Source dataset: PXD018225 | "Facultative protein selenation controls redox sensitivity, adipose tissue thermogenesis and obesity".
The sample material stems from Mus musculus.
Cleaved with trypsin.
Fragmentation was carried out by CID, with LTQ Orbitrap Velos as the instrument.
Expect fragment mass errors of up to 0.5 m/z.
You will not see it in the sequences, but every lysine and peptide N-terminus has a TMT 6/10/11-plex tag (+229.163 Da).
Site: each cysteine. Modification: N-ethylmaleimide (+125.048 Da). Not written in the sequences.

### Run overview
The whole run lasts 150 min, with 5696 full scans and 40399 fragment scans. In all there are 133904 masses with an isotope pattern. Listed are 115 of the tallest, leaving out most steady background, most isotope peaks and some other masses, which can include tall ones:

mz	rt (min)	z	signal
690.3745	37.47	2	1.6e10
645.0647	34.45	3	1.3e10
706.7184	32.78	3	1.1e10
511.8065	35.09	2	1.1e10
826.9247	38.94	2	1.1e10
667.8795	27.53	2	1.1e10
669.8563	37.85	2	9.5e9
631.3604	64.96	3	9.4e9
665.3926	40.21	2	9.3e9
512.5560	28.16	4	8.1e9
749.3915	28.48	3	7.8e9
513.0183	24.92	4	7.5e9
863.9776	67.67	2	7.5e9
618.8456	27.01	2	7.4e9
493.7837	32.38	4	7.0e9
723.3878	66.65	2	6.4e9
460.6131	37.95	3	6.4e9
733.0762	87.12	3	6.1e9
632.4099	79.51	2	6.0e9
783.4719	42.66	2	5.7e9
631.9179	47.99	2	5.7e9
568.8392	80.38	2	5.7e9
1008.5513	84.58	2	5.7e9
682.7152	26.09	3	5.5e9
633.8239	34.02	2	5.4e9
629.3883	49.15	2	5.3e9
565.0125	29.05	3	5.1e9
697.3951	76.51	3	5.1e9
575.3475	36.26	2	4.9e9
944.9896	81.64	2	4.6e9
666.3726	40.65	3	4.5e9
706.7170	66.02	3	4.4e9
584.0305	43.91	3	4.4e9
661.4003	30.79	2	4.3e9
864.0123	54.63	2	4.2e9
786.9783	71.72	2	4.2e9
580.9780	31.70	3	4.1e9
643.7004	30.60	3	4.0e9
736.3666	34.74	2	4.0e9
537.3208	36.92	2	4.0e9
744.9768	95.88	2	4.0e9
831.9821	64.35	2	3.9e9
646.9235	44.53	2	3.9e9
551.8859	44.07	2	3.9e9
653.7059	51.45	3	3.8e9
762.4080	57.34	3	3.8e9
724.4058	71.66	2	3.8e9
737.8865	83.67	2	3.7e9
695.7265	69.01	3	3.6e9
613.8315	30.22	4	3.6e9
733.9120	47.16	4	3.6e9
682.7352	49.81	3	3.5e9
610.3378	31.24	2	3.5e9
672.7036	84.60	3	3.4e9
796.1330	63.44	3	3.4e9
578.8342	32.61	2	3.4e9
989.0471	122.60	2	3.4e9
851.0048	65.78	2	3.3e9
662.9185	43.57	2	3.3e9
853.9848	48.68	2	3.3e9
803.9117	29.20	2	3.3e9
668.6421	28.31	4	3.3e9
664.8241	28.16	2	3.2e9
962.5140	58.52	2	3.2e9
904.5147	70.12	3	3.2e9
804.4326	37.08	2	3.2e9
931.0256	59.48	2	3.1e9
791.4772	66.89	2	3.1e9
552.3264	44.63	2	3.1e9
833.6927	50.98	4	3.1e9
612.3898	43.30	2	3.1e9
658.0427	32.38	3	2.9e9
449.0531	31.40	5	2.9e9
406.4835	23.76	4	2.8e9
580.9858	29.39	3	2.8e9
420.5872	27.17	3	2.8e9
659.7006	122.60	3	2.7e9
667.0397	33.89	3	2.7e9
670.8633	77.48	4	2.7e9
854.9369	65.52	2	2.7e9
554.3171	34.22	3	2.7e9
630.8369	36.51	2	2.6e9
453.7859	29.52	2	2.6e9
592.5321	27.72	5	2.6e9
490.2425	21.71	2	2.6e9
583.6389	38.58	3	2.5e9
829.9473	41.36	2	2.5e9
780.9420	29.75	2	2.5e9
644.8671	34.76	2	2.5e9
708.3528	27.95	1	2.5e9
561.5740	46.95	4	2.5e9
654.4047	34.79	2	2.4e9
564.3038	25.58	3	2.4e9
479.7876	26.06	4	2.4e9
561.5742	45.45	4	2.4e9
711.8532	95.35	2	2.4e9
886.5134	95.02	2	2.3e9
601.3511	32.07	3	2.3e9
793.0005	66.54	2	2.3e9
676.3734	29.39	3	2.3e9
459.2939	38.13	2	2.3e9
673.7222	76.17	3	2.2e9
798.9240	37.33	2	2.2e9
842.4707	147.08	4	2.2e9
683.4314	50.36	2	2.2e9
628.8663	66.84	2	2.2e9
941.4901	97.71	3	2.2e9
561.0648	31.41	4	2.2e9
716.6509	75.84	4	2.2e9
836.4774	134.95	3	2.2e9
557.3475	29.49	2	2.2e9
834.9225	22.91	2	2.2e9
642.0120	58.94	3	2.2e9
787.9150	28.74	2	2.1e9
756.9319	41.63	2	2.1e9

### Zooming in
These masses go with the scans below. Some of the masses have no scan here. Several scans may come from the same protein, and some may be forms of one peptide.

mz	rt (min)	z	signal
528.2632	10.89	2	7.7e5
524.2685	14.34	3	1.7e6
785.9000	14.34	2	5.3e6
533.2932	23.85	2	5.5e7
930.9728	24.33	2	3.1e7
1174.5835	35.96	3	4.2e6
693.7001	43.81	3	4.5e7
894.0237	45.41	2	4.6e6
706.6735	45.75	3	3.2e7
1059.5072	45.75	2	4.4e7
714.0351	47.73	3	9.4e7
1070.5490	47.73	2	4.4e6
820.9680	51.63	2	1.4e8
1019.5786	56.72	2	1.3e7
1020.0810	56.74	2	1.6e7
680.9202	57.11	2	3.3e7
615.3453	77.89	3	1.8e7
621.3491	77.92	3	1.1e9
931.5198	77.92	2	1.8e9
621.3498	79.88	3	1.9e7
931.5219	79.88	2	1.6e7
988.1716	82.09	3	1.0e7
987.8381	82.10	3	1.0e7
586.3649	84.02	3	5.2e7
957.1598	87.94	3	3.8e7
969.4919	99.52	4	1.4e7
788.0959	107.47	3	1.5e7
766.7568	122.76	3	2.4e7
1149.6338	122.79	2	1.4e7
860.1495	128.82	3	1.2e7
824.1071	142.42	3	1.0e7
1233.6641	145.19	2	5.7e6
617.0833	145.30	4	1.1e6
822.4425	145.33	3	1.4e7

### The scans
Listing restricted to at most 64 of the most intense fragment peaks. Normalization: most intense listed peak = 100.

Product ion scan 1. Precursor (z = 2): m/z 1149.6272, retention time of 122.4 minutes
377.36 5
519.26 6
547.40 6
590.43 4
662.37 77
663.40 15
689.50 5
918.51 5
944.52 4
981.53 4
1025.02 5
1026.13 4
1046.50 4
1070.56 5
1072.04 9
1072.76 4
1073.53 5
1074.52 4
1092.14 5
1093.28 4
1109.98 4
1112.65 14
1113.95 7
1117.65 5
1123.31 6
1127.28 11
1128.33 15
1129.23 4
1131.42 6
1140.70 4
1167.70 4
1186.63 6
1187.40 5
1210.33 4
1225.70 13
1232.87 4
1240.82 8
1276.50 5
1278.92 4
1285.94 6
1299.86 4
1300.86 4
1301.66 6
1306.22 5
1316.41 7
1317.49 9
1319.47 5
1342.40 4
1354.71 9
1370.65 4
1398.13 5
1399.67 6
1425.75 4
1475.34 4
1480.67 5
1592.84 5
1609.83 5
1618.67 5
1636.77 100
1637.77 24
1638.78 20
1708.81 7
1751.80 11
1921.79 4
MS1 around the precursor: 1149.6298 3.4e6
Interpretation: FGIDPNAELMYEVTLK [0.99]
From: Peptidyl-prolyl cis-trans isomerase FKBP5 (Fkbp5, Q64378)
Explained peaks:
* 377.36 = b1
* 519.26 = a3
* 547.40 = b3
* 590.43 = y3
* 662.37 = b4
* 663.40 = b4 isotope
* 689.50 = y4
* 944.52 = b7
* 981.53 = y6
* 1073.53 = b8
* 1074.52 = b8 isotope
* 1112.65 = y7
* 1140.70 = precursor-18^2
* 1186.63 = b9
* 1225.70 = y8
* 1317.49 = b10
* 1354.71 = y9
* 1425.75 = y10
* 1480.67 = b11
* 1592.84 = b12-17
* 1609.83 = b12
* 1636.77 = y12
* 1637.77 = y12 isotope
* 1708.81 = b13
* 1751.80 = y13

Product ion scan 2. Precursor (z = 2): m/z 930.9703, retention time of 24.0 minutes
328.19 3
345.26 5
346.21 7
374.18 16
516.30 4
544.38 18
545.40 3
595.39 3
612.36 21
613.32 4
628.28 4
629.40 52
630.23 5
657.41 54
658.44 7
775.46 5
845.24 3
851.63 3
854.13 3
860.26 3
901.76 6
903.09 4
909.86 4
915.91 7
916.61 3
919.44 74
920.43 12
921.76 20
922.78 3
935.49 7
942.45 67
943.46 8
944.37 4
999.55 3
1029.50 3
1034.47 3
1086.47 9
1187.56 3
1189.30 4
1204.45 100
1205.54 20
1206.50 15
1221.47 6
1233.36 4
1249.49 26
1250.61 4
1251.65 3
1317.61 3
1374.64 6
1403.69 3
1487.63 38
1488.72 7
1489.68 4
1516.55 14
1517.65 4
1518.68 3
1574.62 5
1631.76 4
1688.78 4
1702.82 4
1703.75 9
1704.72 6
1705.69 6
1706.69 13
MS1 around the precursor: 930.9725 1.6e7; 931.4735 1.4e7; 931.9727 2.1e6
Interpretation: GSP(+15.99)GIP(+15.99)GDSGYPGLP(+15.99)GR [0.75]
From: Collagen alpha-1(IV) chain (Col4a1, P02463), if the peptide is right
Explained peaks:
* 328.19 = y3-17
* 345.26 = y3
* 346.21 = a2
* 374.18 = b2
* 516.30 = a4
* 544.38 = b4
* 545.40 = b4 isotope
* 595.39 = y6-17
* 612.36 = y6
* 613.32 = y6 isotope
* 629.40 = a5
* 657.41 = b5
* 658.44 = b5 isotope
* 775.46 = y7
* 919.44 = y9
* 920.43 = y9 isotope
* 921.76 = precursor-18^2
* 942.45 = b8
* 943.46 = b8 isotope
* 1029.50 = b9
* 1034.47 = y10
* 1086.47 = b10
* 1187.56 = y12-17
* 1204.45 = y12
* 1205.54 = y12 isotope
* 1221.47 = a11
* 1249.49 = b11
* 1250.61 = b11 isotope
* 1317.61 = y13
* 1374.64 = y14
* 1403.69 = b13
* 1487.63 = y15
* 1516.55 = b14
* 1517.65 = b14 isotope
* 1574.62 = y16

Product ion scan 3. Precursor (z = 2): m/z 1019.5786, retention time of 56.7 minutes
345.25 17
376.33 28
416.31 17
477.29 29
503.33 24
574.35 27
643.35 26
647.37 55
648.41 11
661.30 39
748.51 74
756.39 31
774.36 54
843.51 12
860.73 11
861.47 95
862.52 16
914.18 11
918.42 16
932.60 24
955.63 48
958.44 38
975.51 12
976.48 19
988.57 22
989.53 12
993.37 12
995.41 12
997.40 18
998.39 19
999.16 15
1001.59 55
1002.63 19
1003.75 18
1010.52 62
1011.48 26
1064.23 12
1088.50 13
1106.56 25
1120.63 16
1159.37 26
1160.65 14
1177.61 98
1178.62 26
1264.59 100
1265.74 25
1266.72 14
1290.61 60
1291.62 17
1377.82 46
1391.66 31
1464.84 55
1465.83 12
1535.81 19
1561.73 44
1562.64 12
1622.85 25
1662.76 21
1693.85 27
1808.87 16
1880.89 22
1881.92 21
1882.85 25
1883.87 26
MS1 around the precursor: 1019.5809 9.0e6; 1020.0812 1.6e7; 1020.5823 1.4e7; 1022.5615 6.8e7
Interpretation: DASASLSGTSALTGLTK [0.99]
From: Integrator complex subunit 1 (Ints1, Q6P4S8)
Explained peaks:
* 345.25 = b1
* 376.33 = y1
* 416.31 = b2
* 477.29 = y2
* 503.33 = b3
* 574.35 = b4
* 643.35 = b5-18
* 647.37 = y4
* 648.41 = y4 isotope
* 661.30 = b5
* 748.51 = y5
* 756.39 = b6-18
* 774.36 = b6
* 843.51 = y6-18 or b7-18
* 861.47 = y6
* 862.52 = y6 isotope
* 918.42 = b8
* 932.60 = y7
* 1010.52 = precursor-18^2
* 1088.50 = b10-18
* 1106.56 = b10
* 1120.63 = y9
* 1160.65 = y10-17
* 1177.61 = y10
* 1178.62 = y10 isotope
* 1264.59 = y11
* 1265.74 = y11 isotope
* 1290.61 = b12
* 1291.62 = b12 isotope
* 1377.82 = y12
* 1391.66 = b13
* 1464.84 = y13
* 1465.83 = y13 isotope
* 1535.81 = y14
* 1561.73 = b15
* 1562.64 = b15 isotope
* 1622.85 = y15
* 1662.76 = b16
* 1693.85 = y16

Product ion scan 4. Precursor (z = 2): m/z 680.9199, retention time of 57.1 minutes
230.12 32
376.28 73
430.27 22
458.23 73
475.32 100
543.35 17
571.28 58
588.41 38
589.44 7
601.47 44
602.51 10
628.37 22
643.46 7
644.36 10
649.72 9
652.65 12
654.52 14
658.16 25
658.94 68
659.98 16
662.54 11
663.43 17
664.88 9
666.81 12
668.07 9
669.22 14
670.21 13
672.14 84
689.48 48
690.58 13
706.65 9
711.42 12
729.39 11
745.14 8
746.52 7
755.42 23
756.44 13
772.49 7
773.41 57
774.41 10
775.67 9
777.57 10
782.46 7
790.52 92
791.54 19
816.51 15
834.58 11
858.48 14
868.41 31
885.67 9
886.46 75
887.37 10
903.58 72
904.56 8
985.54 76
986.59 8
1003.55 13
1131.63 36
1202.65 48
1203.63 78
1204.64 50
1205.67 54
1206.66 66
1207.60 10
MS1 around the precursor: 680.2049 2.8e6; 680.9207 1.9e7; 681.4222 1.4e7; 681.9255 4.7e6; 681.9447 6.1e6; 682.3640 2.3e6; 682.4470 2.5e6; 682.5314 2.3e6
Interpretation: CLTTIVK [0.99]
From: Annexin A1 (Anxa1, P10107)
Explained peaks:
* 376.28 = y1
* 430.27 = a1
* 458.23 = b1
* 475.32 = y2
* 543.35 = a2
* 571.28 = b2
* 588.41 = y3
* 589.44 = y3 isotope
* 644.36 = a3
* 672.14 = precursor-18^2
* 689.48 = y4
* 690.58 = y4 isotope
* 755.42 = b4-18
* 756.44 = b4-18 isotope
* 772.49 = y5-18
* 773.41 = b4
* 774.41 = b4 isotope
* 790.52 = y5
* 791.54 = y5 isotope
* 858.48 = a5
* 868.41 = b5-18
* 886.46 = b5
* 887.37 = b5 isotope
* 903.58 = y6
* 904.56 = y6 isotope
* 985.54 = b6
* 986.59 = b6 isotope

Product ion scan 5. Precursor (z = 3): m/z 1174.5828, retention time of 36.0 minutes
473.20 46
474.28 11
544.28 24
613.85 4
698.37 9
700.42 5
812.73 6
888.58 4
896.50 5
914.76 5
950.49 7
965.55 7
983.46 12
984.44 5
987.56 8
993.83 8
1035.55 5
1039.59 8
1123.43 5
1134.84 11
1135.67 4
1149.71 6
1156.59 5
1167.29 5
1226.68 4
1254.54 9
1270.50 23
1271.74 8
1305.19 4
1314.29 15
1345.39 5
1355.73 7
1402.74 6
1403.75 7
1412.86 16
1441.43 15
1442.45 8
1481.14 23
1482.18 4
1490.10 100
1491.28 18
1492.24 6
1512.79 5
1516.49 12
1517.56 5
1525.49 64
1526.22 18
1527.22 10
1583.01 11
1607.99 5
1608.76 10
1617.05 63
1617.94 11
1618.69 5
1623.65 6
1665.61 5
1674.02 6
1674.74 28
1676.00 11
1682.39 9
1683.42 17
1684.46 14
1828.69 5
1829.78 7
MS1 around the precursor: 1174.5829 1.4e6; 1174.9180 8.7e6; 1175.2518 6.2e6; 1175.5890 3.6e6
Interpretation: QDAPGPTSPSSPTAVASTQSAEWNKYDDR [0.99]
From: Uveal autoantigen with coiled-coil domains and ankyrin repeats (Uaca, Q8CGB3)
Explained peaks:
* 473.20 = b2
* 474.28 = b2 isotope
* 544.28 = b3
* 698.37 = b5
* 896.50 = b7
* 950.49 = y14^2
* 965.55 = b8-18
* 983.46 = b8
* 984.44 = b8 isotope
* 1035.55 = y16^2
* 1039.59 = y6
* 1134.84 = y18^2
* 1226.68 = a11
* 1254.54 = b11
* 1270.50 = y21^2
* 1403.75 = y24-18^2
* 1412.86 = y24^2
* 1441.43 = y25^2
* 1481.14 = y26-17^2 or y26-18^2
* 1490.10 = y26^2
* 1512.79 = y10
* 1516.49 = y27-18^2
* 1525.49 = y27^2
* 1583.01 = y28^2
* 1607.99 = b27-18^2
* 1617.05 = b27^2
* 1623.65 = y11-17
* 1674.74 = b28^2
* 1828.69 = y13

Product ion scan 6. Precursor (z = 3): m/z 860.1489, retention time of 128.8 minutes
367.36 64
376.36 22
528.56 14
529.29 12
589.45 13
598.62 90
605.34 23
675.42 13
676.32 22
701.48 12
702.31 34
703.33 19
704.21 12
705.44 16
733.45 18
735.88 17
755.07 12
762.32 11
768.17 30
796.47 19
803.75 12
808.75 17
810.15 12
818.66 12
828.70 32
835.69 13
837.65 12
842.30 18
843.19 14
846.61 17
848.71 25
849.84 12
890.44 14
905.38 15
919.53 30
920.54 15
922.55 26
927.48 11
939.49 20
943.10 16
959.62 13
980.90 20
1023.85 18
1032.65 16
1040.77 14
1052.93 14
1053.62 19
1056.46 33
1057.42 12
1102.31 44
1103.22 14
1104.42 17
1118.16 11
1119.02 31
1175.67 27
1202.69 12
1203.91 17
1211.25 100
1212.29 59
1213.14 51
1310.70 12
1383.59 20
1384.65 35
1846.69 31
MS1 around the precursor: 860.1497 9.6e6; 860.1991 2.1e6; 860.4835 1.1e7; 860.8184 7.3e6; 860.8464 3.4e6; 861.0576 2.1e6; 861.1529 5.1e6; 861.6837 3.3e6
Interpretation: LMCPQEIVDYIADKK [0.99]
From: Acyl carrier protein, mitochondrial (Ndufab1, Q9CR21)
Explained peaks:
* 367.36 = y2^2
* 376.36 = y1
* 598.62 = y6^2
* 702.31 = b3
* 703.33 = b3 isotope
* 705.44 = y8^2
* 733.45 = y2
* 762.32 = y9^2
* 890.44 = y11^2
* 919.53 = y4
* 920.54 = y4 isotope
* 927.48 = b5
* 939.49 = y12^2
* 1032.65 = y5
* 1052.93 = y13^2
* 1056.46 = b6
* 1057.42 = b6 isotope
* 1102.31 = b14^2
* 1119.02 = y14^2
* 1310.70 = y7
* 1383.59 = b9

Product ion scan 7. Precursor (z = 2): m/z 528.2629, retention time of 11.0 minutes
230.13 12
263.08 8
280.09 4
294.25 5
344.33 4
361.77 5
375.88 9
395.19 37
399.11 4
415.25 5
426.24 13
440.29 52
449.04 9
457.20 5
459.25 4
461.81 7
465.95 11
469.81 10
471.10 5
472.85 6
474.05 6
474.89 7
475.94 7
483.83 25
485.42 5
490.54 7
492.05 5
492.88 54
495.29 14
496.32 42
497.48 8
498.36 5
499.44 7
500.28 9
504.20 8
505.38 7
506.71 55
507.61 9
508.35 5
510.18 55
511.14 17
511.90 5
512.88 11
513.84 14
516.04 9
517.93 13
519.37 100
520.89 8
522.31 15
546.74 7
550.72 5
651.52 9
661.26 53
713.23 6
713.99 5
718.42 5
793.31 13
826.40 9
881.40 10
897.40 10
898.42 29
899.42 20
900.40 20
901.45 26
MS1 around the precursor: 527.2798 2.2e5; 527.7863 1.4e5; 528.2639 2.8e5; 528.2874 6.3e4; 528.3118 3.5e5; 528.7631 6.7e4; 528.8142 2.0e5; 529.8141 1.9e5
Interpretation: NAMDGYR [0.98]
From: Phospholipid-transporting ATPase 11C (Atp11c, Q9QZW0)
Explained peaks:
* 344.33 = b1
* 395.19 = y3
* 415.25 = b2
* 510.18 = y4
* 511.14 = y4 isotope
* 519.37 = precursor-18^2
* 661.26 = b4
* 718.42 = b5
* 881.40 = b6

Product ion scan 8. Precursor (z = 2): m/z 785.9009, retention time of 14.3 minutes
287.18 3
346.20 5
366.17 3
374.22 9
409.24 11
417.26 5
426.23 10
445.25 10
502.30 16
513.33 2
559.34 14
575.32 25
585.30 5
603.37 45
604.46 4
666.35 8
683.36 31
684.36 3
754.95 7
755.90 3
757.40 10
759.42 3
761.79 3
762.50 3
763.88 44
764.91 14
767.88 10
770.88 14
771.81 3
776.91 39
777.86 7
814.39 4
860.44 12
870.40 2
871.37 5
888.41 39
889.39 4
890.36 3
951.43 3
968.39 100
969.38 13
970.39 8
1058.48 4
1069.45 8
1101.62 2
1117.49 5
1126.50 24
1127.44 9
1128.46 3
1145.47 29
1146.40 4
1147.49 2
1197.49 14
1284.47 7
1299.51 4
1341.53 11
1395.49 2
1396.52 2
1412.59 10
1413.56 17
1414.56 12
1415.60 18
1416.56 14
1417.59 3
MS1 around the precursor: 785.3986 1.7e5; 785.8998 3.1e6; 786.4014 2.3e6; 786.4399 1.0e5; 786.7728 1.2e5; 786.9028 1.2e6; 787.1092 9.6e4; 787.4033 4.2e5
Interpretation: GSAGTPGMP(+15.99)GSPGPR [0.99]
From: Collagen alpha-1(IV) chain (Col4a1, P02463)
Explained peaks:
* 287.18 = b1
* 346.20 = a2
* 374.22 = b2
* 409.24 = y4-17
* 417.26 = a3
* 426.23 = y4
* 445.25 = b3
* 502.30 = b4
* 513.33 = y5
* 575.32 = a5
* 585.30 = b5-18
* 603.37 = b5
* 604.46 = b5 isotope
* 666.35 = y7-17
* 683.36 = y7
* 684.36 = y7 isotope
* 757.40 = b7
* 776.91 = precursor-18^2
* 814.39 = y8
* 860.44 = a8
* 870.40 = b8-18
* 871.37 = y9
* 888.41 = b8
* 889.39 = b8 isotope
* 951.43 = y10-17
* 968.39 = y10
* 969.38 = y10 isotope
* 1058.48 = b10
* 1069.45 = y11
* 1117.49 = a11
* 1126.50 = y12
* 1127.44 = y12 isotope
* 1145.47 = b11
* 1146.40 = b11 isotope
* 1197.49 = y13
* 1284.47 = y14
* 1299.51 = b13
* 1396.52 = b14

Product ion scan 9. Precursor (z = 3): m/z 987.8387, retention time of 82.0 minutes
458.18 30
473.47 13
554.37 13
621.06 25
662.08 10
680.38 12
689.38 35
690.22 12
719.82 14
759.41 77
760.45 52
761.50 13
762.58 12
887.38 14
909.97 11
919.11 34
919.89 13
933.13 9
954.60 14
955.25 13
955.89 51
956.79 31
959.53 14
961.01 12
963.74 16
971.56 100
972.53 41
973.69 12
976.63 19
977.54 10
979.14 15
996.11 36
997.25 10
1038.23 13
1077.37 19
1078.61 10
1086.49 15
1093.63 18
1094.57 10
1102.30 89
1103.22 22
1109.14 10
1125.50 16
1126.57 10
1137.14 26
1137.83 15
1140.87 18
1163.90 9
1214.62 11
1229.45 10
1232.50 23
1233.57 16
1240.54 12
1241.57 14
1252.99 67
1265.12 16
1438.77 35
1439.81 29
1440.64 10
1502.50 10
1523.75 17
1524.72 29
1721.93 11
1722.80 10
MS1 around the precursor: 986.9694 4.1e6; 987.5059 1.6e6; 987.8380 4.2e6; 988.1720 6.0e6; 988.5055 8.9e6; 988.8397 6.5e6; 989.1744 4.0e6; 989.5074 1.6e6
Interpretation: GFPGTPGQPGPPGFPTPGQAGAPGFPGER [0.90]
From: Collagen alpha-1(IV) chain (Col4a1, P02463)
Explained peaks:
* 458.18 = y4
* 621.06 = y13^2
* 689.38 = b5
* 690.22 = b5 isotope
* 719.82 = y15^2
* 759.41 = y7
* 887.38 = y9
* 909.97 = b17^2 or y19-18^2
* 919.11 = y19^2
* 971.56 = b8
* 972.53 = b8 isotope
* 996.11 = y21^2
* 1038.23 = b20^2
* 1086.49 = y11
* 1102.30 = b22^2
* 1125.50 = b10 or y12-18
* 1137.14 = y24^2
* 1240.54 = y13
* 1252.99 = b25^2
* 1438.77 = y15
* 1439.81 = y15 isotope
* 1523.75 = b14
* 1721.93 = b16
* 1722.80 = b16 isotope

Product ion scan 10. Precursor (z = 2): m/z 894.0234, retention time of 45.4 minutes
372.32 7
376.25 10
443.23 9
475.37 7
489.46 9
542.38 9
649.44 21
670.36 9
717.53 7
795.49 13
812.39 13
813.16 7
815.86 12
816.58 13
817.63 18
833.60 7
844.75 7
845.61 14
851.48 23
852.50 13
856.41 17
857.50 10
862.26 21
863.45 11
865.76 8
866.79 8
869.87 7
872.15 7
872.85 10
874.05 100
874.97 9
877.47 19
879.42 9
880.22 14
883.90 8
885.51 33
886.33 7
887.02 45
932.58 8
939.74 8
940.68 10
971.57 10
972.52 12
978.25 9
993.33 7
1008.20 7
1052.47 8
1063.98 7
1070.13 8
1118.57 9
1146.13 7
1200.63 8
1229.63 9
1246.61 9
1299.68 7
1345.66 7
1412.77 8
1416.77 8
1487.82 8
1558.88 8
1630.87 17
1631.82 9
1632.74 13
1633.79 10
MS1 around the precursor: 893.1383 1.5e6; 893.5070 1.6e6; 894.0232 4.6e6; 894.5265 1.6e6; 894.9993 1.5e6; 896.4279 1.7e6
Interpretation: AAAVQADDVEVLK [0.90]
From: Integrator complex subunit 1 (Ints1, Q6P4S8)
Explained peaks:
* 372.32 = b2
* 376.25 = y1
* 443.23 = b3
* 489.46 = y2
* 542.38 = b4
* 670.36 = b5
* 717.53 = y4
* 816.58 = y5
* 856.41 = b7
* 857.50 = b7 isotope
* 885.51 = precursor-18^2
* 971.57 = b8
* 1052.47 = b9-18

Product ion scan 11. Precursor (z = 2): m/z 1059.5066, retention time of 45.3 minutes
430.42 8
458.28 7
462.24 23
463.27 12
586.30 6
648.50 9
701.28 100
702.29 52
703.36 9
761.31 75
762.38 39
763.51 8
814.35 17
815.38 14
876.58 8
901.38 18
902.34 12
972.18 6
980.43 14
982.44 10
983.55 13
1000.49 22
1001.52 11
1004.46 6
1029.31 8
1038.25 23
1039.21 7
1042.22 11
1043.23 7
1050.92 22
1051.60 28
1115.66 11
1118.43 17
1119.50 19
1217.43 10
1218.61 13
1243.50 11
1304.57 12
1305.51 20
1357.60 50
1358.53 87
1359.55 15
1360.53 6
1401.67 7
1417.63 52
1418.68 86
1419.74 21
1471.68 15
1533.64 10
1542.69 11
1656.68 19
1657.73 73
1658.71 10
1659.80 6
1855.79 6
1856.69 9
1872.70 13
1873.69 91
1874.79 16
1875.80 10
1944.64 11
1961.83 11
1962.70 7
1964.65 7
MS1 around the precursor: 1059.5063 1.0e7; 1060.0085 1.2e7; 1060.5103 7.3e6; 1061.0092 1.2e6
Interpretation: CQDLSVNQDLADTDAR [0.99]
From: Annexin A1 (Anxa1, P10107)
Explained peaks:
* 458.28 = b1
* 462.24 = y4
* 586.30 = b2
* 701.28 = b3
* 702.29 = b3 isotope
* 761.31 = y7
* 762.38 = y7 isotope
* 814.35 = b4
* 901.38 = b5
* 902.34 = b5 isotope
* 982.44 = b6-18
* 983.55 = b6-17
* 1000.49 = b6
* 1001.52 = b6 isotope
* 1004.46 = y9
* 1118.43 = y10
* 1217.43 = y11
* 1304.57 = y12
* 1357.60 = b9
* 1417.63 = y13
* 1656.68 = b12
* 1855.79 = b14-17
* 1872.70 = b14

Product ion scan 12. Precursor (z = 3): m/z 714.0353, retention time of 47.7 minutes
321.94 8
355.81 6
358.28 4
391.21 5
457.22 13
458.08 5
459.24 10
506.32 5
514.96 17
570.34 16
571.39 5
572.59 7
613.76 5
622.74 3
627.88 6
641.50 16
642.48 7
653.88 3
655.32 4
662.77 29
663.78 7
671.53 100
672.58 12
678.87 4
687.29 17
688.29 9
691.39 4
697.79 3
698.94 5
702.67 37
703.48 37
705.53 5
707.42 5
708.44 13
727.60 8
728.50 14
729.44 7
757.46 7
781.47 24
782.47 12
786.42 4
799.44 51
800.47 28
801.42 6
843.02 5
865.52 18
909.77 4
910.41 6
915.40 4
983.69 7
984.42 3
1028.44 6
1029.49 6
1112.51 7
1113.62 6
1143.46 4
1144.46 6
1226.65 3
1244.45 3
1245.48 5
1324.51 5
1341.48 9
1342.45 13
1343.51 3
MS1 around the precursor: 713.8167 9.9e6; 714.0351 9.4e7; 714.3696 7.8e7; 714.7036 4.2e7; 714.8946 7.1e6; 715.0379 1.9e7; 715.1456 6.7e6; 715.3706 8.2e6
Interpretation: QVLASAPTDNNLCHFR [0.99]
From: Pyrroline-5-carboxylate reductase 3 (Pycr3, Q9DCC4)
Explained peaks:
* 358.28 = b1
* 457.22 = b2
* 458.08 = b2 isotope
* 459.24 = y3
* 514.96 = y7^2
* 570.34 = b3
* 571.39 = b3 isotope
* 622.74 = y9^2
* 641.50 = b4
* 642.48 = b4 isotope
* 671.53 = y10^2
* 687.29 = y4
* 688.29 = y4 isotope
* 708.44 = precursor-18^3
* 727.60 = b12^2
* 728.50 = b5
* 729.44 = b5 isotope
* 781.47 = b6-18
* 782.47 = b6-18 isotope
* 799.44 = b6
* 983.69 = b15^2
* 1028.44 = y7
* 1112.51 = b9
* 1143.46 = y8
* 1226.65 = b10
* 1244.45 = y9
* 1341.48 = y10

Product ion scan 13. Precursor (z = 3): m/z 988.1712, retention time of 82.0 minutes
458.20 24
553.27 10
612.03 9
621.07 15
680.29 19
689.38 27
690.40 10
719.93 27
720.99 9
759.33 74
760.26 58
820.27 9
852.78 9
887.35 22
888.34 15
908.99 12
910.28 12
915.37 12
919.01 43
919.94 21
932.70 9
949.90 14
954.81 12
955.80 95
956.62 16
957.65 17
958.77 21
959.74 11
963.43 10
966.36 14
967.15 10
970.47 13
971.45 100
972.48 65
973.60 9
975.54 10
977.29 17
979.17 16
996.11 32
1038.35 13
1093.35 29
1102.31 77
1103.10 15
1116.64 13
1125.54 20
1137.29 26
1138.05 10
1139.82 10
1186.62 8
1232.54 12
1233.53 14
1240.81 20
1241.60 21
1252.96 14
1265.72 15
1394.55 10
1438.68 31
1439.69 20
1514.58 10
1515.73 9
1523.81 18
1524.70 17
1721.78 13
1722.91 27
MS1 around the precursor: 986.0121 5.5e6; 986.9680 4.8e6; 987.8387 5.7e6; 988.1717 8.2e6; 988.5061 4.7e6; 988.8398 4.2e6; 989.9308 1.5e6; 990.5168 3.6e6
Interpretation: GFPGTPGQPGPPGFPTPGQAGAPGFPGER picked at isotope +1 [0.90]
From: Collagen alpha-1(IV) chain (Col4a1, P02463)
Explained peaks:
* 458.20 = y4
* 689.38 = b5
* 690.40 = b5 isotope
* 719.93 = y15^2
* 759.33 = y7
* 887.35 = y9
* 888.34 = y9 isotope
* 919.01 = y19^2
* 971.45 = b8
* 972.48 = b8 isotope
* 996.11 = y21^2
* 1038.35 = b20^2
* 1102.31 = b22^2
* 1125.54 = b10
* 1137.29 = y24^2
* 1438.68 = y15
* 1439.69 = y15 isotope
* 1523.81 = b14
* 1524.70 = b14 isotope
* 1721.78 = b16 or y18-18

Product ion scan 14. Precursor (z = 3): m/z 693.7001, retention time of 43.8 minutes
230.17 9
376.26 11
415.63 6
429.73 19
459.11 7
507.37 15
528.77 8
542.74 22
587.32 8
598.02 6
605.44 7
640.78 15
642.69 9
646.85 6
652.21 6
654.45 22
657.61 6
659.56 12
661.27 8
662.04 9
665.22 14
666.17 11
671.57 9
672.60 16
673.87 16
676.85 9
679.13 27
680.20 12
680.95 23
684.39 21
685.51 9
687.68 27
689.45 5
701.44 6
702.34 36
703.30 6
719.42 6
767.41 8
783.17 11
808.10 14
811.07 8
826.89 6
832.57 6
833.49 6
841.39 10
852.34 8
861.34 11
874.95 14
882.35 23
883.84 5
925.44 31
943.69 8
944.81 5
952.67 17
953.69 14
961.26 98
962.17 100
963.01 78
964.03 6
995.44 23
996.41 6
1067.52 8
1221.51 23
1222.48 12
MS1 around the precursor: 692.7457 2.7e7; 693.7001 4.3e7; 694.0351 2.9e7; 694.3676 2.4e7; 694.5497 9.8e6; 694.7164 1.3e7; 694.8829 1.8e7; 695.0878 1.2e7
Interpretation: TQQDRPEICFMK [0.99]
From: Calcium-transporting ATPase type 2C member 1 (Atp2c1, Q80XR2)
Explained peaks:
* 376.26 = y1
* 429.73 = b5^2
* 459.11 = b2
* 507.37 = y2
* 542.74 = b7^2
* 587.32 = b3
* 654.45 = y3
* 684.39 = b4-18
* 685.51 = b4-18 isotope
* 687.68 = precursor-18^3
* 689.45 = y8^2
* 702.34 = b4
* 703.30 = b4 isotope
* 811.07 = y10^2
* 841.39 = b5-17
* 852.34 = b11^2
* 874.95 = y11^2
* 882.35 = y4
* 995.44 = y5
* 996.41 = y5 isotope
* 1067.52 = b7-17
* 1221.51 = y7
* 1222.48 = y7 isotope

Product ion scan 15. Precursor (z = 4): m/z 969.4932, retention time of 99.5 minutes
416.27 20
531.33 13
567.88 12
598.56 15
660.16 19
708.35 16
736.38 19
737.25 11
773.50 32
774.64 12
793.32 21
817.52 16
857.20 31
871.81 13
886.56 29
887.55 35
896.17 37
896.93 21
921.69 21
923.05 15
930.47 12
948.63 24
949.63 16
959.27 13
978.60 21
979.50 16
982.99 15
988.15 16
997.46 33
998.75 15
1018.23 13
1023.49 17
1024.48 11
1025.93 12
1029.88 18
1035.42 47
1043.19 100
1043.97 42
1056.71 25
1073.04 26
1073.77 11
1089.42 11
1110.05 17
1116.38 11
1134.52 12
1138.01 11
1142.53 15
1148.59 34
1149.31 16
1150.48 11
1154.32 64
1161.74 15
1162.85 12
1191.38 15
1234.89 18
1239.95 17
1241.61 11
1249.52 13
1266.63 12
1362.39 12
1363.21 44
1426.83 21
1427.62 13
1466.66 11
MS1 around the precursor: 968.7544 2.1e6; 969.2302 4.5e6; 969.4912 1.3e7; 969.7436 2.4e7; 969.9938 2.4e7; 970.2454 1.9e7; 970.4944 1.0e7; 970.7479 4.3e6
Interpretation: SYIDRDSEYLLQENEPNLSLDQHLLEDLQR [0.99]
From: ATP-dependent DNA/RNA helicase DHX36 (Dhx36, Q8VHK9)
Explained peaks:
* 416.27 = y3
* 531.33 = y4
* 598.56 = b8^2
* 660.16 = y5
* 708.35 = b4
* 736.38 = b10^2
* 773.50 = y6
* 774.64 = y6 isotope
* 857.20 = b12^2
* 886.56 = y7
* 896.17 = y15^2
* 921.69 = b13^2
* 978.60 = b14^2
* 997.46 = b23^3
* 1023.49 = y8
* 1024.48 = y8 isotope
* 1043.19 = b15^2
* 1056.71 = y26^3
* 1148.59 = b17^2
* 1154.32 = b27^3
* 1266.63 = y10
* 1426.83 = b22^2
* 1466.66 = y12

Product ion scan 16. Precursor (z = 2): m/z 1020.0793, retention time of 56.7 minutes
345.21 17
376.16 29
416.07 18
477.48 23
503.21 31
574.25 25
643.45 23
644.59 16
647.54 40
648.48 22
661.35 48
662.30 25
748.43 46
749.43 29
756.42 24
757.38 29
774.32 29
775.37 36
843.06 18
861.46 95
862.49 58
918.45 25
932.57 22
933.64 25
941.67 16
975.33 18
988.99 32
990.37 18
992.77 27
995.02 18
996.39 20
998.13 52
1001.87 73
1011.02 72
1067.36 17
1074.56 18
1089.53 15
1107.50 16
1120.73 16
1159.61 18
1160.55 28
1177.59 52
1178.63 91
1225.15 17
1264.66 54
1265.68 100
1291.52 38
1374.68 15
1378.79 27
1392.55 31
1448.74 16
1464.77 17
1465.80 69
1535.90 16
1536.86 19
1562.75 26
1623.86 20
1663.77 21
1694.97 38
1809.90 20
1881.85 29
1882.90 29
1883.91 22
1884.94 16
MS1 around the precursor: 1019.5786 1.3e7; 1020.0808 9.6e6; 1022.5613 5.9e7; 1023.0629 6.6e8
Interpretation: DASASLSGTSALTGLTK picked at isotope +1 [0.99]
From: Integrator complex subunit 1 (Ints1, Q6P4S8)
Explained peaks:
* 345.21 = b1
* 376.16 = y1
* 416.07 = b2
* 477.48 = y2
* 503.21 = b3
* 574.25 = b4
* 643.45 = b5-18
* 647.54 = y4
* 648.48 = y4 isotope
* 661.35 = b5
* 662.30 = b5 isotope
* 748.43 = y5
* 749.43 = y5 isotope
* 756.42 = b6-18
* 774.32 = b6
* 861.46 = y6 or b7
* 918.45 = b8
* 932.57 = y7
* 1120.73 = y9
* 1159.61 = b11-18 or y10-18
* 1160.55 = y10-17 or b11-17
* 1177.59 = y10 or b11
* 1264.66 = y11
* 1448.74 = b14
* 1464.77 = y13
* 1535.90 = y14
* 1536.86 = y14 isotope

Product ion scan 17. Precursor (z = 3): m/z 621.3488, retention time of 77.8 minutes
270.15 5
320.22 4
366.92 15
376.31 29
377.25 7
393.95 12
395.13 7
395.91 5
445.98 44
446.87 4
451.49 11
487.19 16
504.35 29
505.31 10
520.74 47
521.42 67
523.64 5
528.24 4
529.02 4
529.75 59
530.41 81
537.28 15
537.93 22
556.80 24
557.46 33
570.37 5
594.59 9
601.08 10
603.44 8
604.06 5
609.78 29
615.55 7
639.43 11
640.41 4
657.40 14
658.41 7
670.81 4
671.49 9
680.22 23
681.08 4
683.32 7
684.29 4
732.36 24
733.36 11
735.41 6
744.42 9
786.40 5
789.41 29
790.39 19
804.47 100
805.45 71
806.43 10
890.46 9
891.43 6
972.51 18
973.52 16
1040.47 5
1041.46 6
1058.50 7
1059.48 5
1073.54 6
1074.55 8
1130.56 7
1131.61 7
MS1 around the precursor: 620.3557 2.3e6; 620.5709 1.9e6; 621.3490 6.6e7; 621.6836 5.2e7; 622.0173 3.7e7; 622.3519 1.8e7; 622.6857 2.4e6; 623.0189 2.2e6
Interpretation: LNISFPATGCQK [0.99]
From: Small ribosomal subunit protein eS6 (Rps6, P62754)
Explained peaks:
* 366.92 = y3^2
* 376.31 = y1
* 377.25 = y1 isotope
* 445.98 = y5^2
* 451.49 = b6^2
* 487.19 = b7^2 or y2-17
* 504.35 = y2
* 505.31 = y2 isotope
* 520.74 = y7-18^2
* 529.75 = y7^2
* 537.28 = b8^2
* 556.80 = b9-18^2
* 570.37 = b3
* 603.44 = y8^2
* 639.43 = b4-18
* 657.40 = b4
* 658.41 = b4 isotope
* 670.81 = b10-18^2
* 680.22 = b10^2
* 732.36 = y3
* 733.36 = y3 isotope
* 786.40 = b5-18
* 789.41 = y4
* 790.39 = y4 isotope
* 804.47 = b5
* 890.46 = y5
* 891.43 = y5 isotope
* 972.51 = b7
* 1058.50 = y7
* 1059.48 = y7 isotope
* 1073.54 = b8
* 1130.56 = b9

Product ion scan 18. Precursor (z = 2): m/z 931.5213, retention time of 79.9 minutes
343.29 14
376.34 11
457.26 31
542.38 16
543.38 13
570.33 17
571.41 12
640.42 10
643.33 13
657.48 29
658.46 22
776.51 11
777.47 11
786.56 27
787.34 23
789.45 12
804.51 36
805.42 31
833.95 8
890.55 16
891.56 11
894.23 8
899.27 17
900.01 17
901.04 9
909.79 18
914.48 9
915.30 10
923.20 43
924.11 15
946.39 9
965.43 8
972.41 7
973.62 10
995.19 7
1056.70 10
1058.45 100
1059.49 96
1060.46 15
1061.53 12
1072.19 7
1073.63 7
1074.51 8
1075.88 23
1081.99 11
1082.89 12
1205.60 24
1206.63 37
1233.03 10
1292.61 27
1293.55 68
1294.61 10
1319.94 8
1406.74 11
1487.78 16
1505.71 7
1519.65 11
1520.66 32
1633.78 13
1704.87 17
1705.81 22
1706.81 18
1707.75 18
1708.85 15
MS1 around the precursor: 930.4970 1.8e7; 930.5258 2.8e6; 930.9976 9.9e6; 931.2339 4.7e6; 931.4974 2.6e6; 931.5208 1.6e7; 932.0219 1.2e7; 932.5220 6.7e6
Same neutral mass as scan 17, in a different charge state, but 2 min later. Shared peaks include that scan's b4, b5, b7, b8, y1, y4, y5 and y7.
Interpretation: LNISFPATGCQK [0.99]
From: Small ribosomal subunit protein eS6 (Rps6, P62754)
Explained peaks:
* 343.29 = b1
* 376.34 = y1
* 457.26 = b2
* 542.38 = a3
* 570.33 = b3
* 640.42 = b4-17
* 657.48 = b4
* 776.51 = a5
* 786.56 = b5-18
* 789.45 = y4
* 804.51 = b5
* 890.55 = y5
* 891.56 = y5 isotope
* 972.41 = b7
* 1058.45 = y7
* 1073.63 = b8
* 1205.60 = y8
* 1292.61 = y9
* 1519.65 = y11

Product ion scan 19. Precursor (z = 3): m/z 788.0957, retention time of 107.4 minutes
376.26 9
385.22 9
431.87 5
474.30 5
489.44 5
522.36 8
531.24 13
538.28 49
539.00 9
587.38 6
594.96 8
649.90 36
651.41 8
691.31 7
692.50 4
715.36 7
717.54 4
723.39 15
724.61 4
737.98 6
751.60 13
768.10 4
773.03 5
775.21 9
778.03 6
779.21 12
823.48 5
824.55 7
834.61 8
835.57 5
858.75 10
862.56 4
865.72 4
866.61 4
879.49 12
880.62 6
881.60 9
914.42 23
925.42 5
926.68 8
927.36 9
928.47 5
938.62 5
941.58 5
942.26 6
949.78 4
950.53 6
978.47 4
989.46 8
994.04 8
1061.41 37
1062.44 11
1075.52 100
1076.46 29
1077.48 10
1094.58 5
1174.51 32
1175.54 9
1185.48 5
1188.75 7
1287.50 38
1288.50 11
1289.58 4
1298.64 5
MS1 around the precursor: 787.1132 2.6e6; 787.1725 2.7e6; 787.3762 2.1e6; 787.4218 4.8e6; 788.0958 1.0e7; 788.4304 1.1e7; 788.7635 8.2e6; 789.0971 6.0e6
Interpretation: MIPCDFLIPVQTQHPIR [0.99]
From: Glucose-6-phosphate isomerase (Gpi, P06745)
Explained peaks:
* 376.26 = y6^2
* 385.22 = y3
* 474.30 = b2
* 522.36 = y4
* 531.24 = b6^2
* 538.28 = y9^2
* 594.96 = y10^2
* 651.41 = y11^2
* 751.60 = y6
* 879.49 = y7
* 880.62 = y7 isotope
* 914.42 = b5
* 978.47 = y8
* 989.46 = b14^2
* 1061.41 = b6
* 1062.44 = b6 isotope
* 1075.52 = y9
* 1076.46 = y9 isotope
* 1094.58 = b16^2
* 1174.51 = b7
* 1175.54 = b7 isotope
* 1188.75 = y10
* 1287.50 = b8
* 1288.50 = b8 isotope

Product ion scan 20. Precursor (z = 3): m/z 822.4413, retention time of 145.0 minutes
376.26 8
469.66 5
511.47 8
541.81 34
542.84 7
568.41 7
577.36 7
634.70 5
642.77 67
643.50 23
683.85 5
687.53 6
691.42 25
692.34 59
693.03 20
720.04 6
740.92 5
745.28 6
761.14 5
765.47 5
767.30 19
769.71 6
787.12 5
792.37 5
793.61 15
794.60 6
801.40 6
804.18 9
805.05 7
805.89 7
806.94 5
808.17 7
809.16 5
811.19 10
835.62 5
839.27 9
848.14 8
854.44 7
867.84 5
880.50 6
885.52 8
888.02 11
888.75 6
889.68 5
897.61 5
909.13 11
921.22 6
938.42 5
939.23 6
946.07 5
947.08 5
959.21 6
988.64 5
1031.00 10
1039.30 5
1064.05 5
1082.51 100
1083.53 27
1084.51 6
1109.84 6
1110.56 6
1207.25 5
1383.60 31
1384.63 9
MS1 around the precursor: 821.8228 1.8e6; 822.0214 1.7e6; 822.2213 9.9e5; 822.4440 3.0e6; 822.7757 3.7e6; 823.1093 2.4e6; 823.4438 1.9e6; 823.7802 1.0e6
Interpretation: YDAFLVTNMVPMYPAFK [0.90]
From: Autotaxin (Enpp2, Q9R1E6)
Explained peaks:
* 376.26 = y1
* 541.81 = y7^2
* 642.77 = b9^2
* 691.42 = y4
* 692.34 = b10^2
* 740.92 = b11^2
* 839.27 = b5
* 854.44 = y5
* 888.02 = b13^2
* 938.42 = b6
* 1082.51 = y7
* 1083.53 = y7 isotope
* 1383.60 = b10
* 1384.63 = b10 isotope

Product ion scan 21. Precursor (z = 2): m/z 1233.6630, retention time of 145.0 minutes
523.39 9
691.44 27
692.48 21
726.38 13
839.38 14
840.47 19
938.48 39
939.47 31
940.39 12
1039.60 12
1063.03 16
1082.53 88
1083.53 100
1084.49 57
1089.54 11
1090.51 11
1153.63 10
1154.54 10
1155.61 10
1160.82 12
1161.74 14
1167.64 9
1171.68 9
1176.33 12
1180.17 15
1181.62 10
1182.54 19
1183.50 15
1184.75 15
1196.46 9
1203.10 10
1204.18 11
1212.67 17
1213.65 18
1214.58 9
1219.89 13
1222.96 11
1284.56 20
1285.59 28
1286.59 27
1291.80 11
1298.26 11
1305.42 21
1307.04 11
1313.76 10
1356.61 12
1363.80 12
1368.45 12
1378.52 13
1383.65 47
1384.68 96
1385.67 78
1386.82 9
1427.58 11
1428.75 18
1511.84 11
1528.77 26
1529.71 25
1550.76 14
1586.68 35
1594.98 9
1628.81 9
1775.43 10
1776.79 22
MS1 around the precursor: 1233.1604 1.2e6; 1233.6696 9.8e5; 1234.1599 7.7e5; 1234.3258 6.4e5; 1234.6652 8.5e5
Interpretation: YDAFLVTNMVPMYPAFK picked at isotope +1 [0.55]; else YDAFLVTN(+0.98)MVPMYPAFK [0.45]
The 1 Da shift has two readings: isotope or deamidation.
From: Autotaxin (Enpp2, Q9R1E6)
Explained peaks for the leading candidate:
* 523.39 = y2
* 691.44 = y4
* 726.38 = b4
* 839.38 = b5
* 938.48 = b6
* 1039.60 = b7
* 1082.53 = y7
* 1153.63 = b8
* 1181.62 = y8
* 1284.56 = b9
* 1383.65 = b10

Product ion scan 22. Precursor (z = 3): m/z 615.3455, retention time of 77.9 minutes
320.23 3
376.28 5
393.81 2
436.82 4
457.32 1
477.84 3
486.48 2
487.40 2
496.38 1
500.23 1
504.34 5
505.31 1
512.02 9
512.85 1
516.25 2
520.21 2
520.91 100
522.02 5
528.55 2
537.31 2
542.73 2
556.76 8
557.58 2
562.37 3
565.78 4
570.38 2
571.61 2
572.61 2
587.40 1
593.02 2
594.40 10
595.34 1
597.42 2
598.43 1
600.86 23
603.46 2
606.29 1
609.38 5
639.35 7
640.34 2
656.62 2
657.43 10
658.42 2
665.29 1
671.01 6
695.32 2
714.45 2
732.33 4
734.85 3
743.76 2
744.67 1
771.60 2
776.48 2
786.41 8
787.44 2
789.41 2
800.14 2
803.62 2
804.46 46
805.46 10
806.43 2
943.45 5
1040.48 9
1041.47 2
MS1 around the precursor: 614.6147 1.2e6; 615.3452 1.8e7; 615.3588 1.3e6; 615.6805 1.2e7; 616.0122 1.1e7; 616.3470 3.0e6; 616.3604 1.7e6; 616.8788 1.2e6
Relative to scan 17, the neutral mass is about 18.01 Da lighter. Shared peaks include scan 17's b3, b4, b5, y1, y2, y3 and y4. Shifted by that mass, divided by the ion's charge: that scan's b10^2 to 671.01, y5^2 to 436.82, y7 to 1040.48, y7^2 to 520.91, y8^2 to 594.40.
Interpretation: LNISFPAT(-18.01)GCQK [0.85]
From: Small ribosomal subunit protein eS6 (Rps6, P62754)
Explained peaks:
* 376.28 = y1
* 436.82 = y5^2
* 477.84 = b7-18^2
* 504.34 = y2
* 505.31 = y2 isotope
* 512.02 = y7-18^2
* 520.91 = y7^2
* 556.76 = b9^2
* 570.38 = b3
* 594.40 = y8^2
* 639.35 = b4-18
* 640.34 = b4-18 isotope
* 657.43 = b4
* 658.42 = b4 isotope
* 671.01 = b10^2
* 732.33 = y3
* 734.85 = b11^2
* 786.41 = b5-18
* 787.44 = b5-18 isotope
* 789.41 = y4
* 804.46 = b5
* 805.46 = b5 isotope
* 943.45 = y6
* 1040.48 = y7
* 1041.47 = y7 isotope

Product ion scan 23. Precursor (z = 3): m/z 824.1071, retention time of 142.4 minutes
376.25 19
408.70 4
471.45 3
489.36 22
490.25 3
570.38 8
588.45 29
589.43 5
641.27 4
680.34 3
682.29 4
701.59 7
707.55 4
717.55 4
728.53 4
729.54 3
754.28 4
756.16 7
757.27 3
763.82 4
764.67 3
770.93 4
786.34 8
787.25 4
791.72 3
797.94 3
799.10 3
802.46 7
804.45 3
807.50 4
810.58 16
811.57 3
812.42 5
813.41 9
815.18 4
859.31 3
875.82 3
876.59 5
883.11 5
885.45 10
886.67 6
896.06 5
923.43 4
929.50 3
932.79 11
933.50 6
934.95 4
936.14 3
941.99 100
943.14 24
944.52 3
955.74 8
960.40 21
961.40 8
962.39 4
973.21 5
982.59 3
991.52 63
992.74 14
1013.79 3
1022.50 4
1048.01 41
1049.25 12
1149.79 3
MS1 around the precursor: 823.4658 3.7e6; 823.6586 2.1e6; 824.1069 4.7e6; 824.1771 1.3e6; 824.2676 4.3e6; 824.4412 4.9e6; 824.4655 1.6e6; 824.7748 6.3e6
Interpretation: FMM(+15.99)GTFPGCLADQIVLK [0.55]; else FM(+15.99)MGTFPGCLADQIVLK [0.45]
These differ only in where the modification sits.
From: Small ribosomal subunit protein uS3m (Mrps24, Q9CQV5)
Explained peaks for the leading candidate:
* 376.25 = y1
* 489.36 = y2
* 570.38 = y3-18
* 588.45 = y3
* 589.43 = y3 isotope
* 701.59 = y4
* 707.55 = y10^2
* 763.82 = b11^2
* 813.41 = b5
* 885.45 = b13^2
* 941.99 = b14^2
* 944.52 = y6
* 960.40 = b6
* 961.40 = b6 isotope
* 991.52 = b15^2
* 1048.01 = b16^2 or y16^2

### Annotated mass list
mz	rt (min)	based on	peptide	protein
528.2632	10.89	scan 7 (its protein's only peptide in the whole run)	NAMDGYR	Atp11c (rests on one peptide)
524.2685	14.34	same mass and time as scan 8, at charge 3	GSAGTPGMP(+15.99)GSPGPR	Col4a1
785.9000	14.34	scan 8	GSAGTPGMP(+15.99)GSPGPR	Col4a1
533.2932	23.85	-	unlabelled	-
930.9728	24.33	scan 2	GSP(+15.99)GIP(+15.99)GDSGYPGLP(+15.99)GR (uncertain)	Col4a1, if the peptide is right
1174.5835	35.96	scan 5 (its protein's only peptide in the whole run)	QDAPGPTSPSSPTAVASTQSAEWNKYDDR	Uaca (rests on one peptide)
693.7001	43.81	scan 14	TQQDRPEICFMK	Atp2c1
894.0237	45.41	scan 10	AAAVQADDVEVLK	Ints1
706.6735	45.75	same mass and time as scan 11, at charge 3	CQDLSVNQDLADTDAR	Anxa1
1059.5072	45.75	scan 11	CQDLSVNQDLADTDAR	Anxa1
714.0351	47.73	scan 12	QVLASAPTDNNLCHFR	Pycr3
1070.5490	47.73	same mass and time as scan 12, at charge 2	QVLASAPTDNNLCHFR	Pycr3
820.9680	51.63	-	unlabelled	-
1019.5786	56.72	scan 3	DASASLSGTSALTGLTK	Ints1
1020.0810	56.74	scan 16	DASASLSGTSALTGLTK picked at isotope +1	Ints1
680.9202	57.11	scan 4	CLTTIVK	Anxa1
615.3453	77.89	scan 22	LNISFPAT(-18.01)GCQK	Rps6
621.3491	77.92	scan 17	LNISFPATGCQK	Rps6
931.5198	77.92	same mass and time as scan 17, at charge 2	LNISFPATGCQK	Rps6
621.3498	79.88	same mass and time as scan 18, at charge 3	LNISFPATGCQK	Rps6
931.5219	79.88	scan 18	LNISFPATGCQK	Rps6
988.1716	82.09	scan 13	GFPGTPGQPGPPGFPTPGQAGAPGFPGER picked at isotope +1	Col4a1
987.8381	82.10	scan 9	GFPGTPGQPGPPGFPTPGQAGAPGFPGER	Col4a1
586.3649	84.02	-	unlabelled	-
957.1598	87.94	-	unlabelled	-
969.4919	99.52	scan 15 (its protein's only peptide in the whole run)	SYIDRDSEYLLQENEPNLSLDQHLLEDLQR	Dhx36 (rests on one peptide)
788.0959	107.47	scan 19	MIPCDFLIPVQTQHPIR	Gpi
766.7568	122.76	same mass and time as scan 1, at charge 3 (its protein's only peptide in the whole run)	FGIDPNAELMYEVTLK	Fkbp5 (rests on one peptide)
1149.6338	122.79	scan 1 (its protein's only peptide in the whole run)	FGIDPNAELMYEVTLK	Fkbp5 (rests on one peptide)
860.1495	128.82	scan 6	LMCPQEIVDYIADKK	Ndufab1
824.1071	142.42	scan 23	FMM(+15.99)GTFPGCLADQIVLK (site uncertain)	Mrps24
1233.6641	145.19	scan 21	YDAFLVTNMVPMYPAFK picked at isotope +1 (uncertain)	Enpp2
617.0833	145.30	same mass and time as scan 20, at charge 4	YDAFLVTNMVPMYPAFK	Enpp2
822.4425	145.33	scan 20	YDAFLVTNMVPMYPAFK	Enpp2

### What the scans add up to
- Scans 3, 10 and 16: 2 peptides of Integrator complex subunit 1 (Ints1, Q6P4S8). These scans cover residues 60-76 and 685-697 of its 2195 residues.
- Scans 4 and 11: 2 peptides of Annexin A1 (Anxa1, P10107). These scans cover residues 189-204 and 263-269 of its 346 residues.
- Scans 8, 9 and 13: 2 peptides of Collagen alpha-1(IV) chain (Col4a1, P02463). These scans cover residues 362-390 and 1085-1099 of its 1669 residues. Scan 2 may belong here too.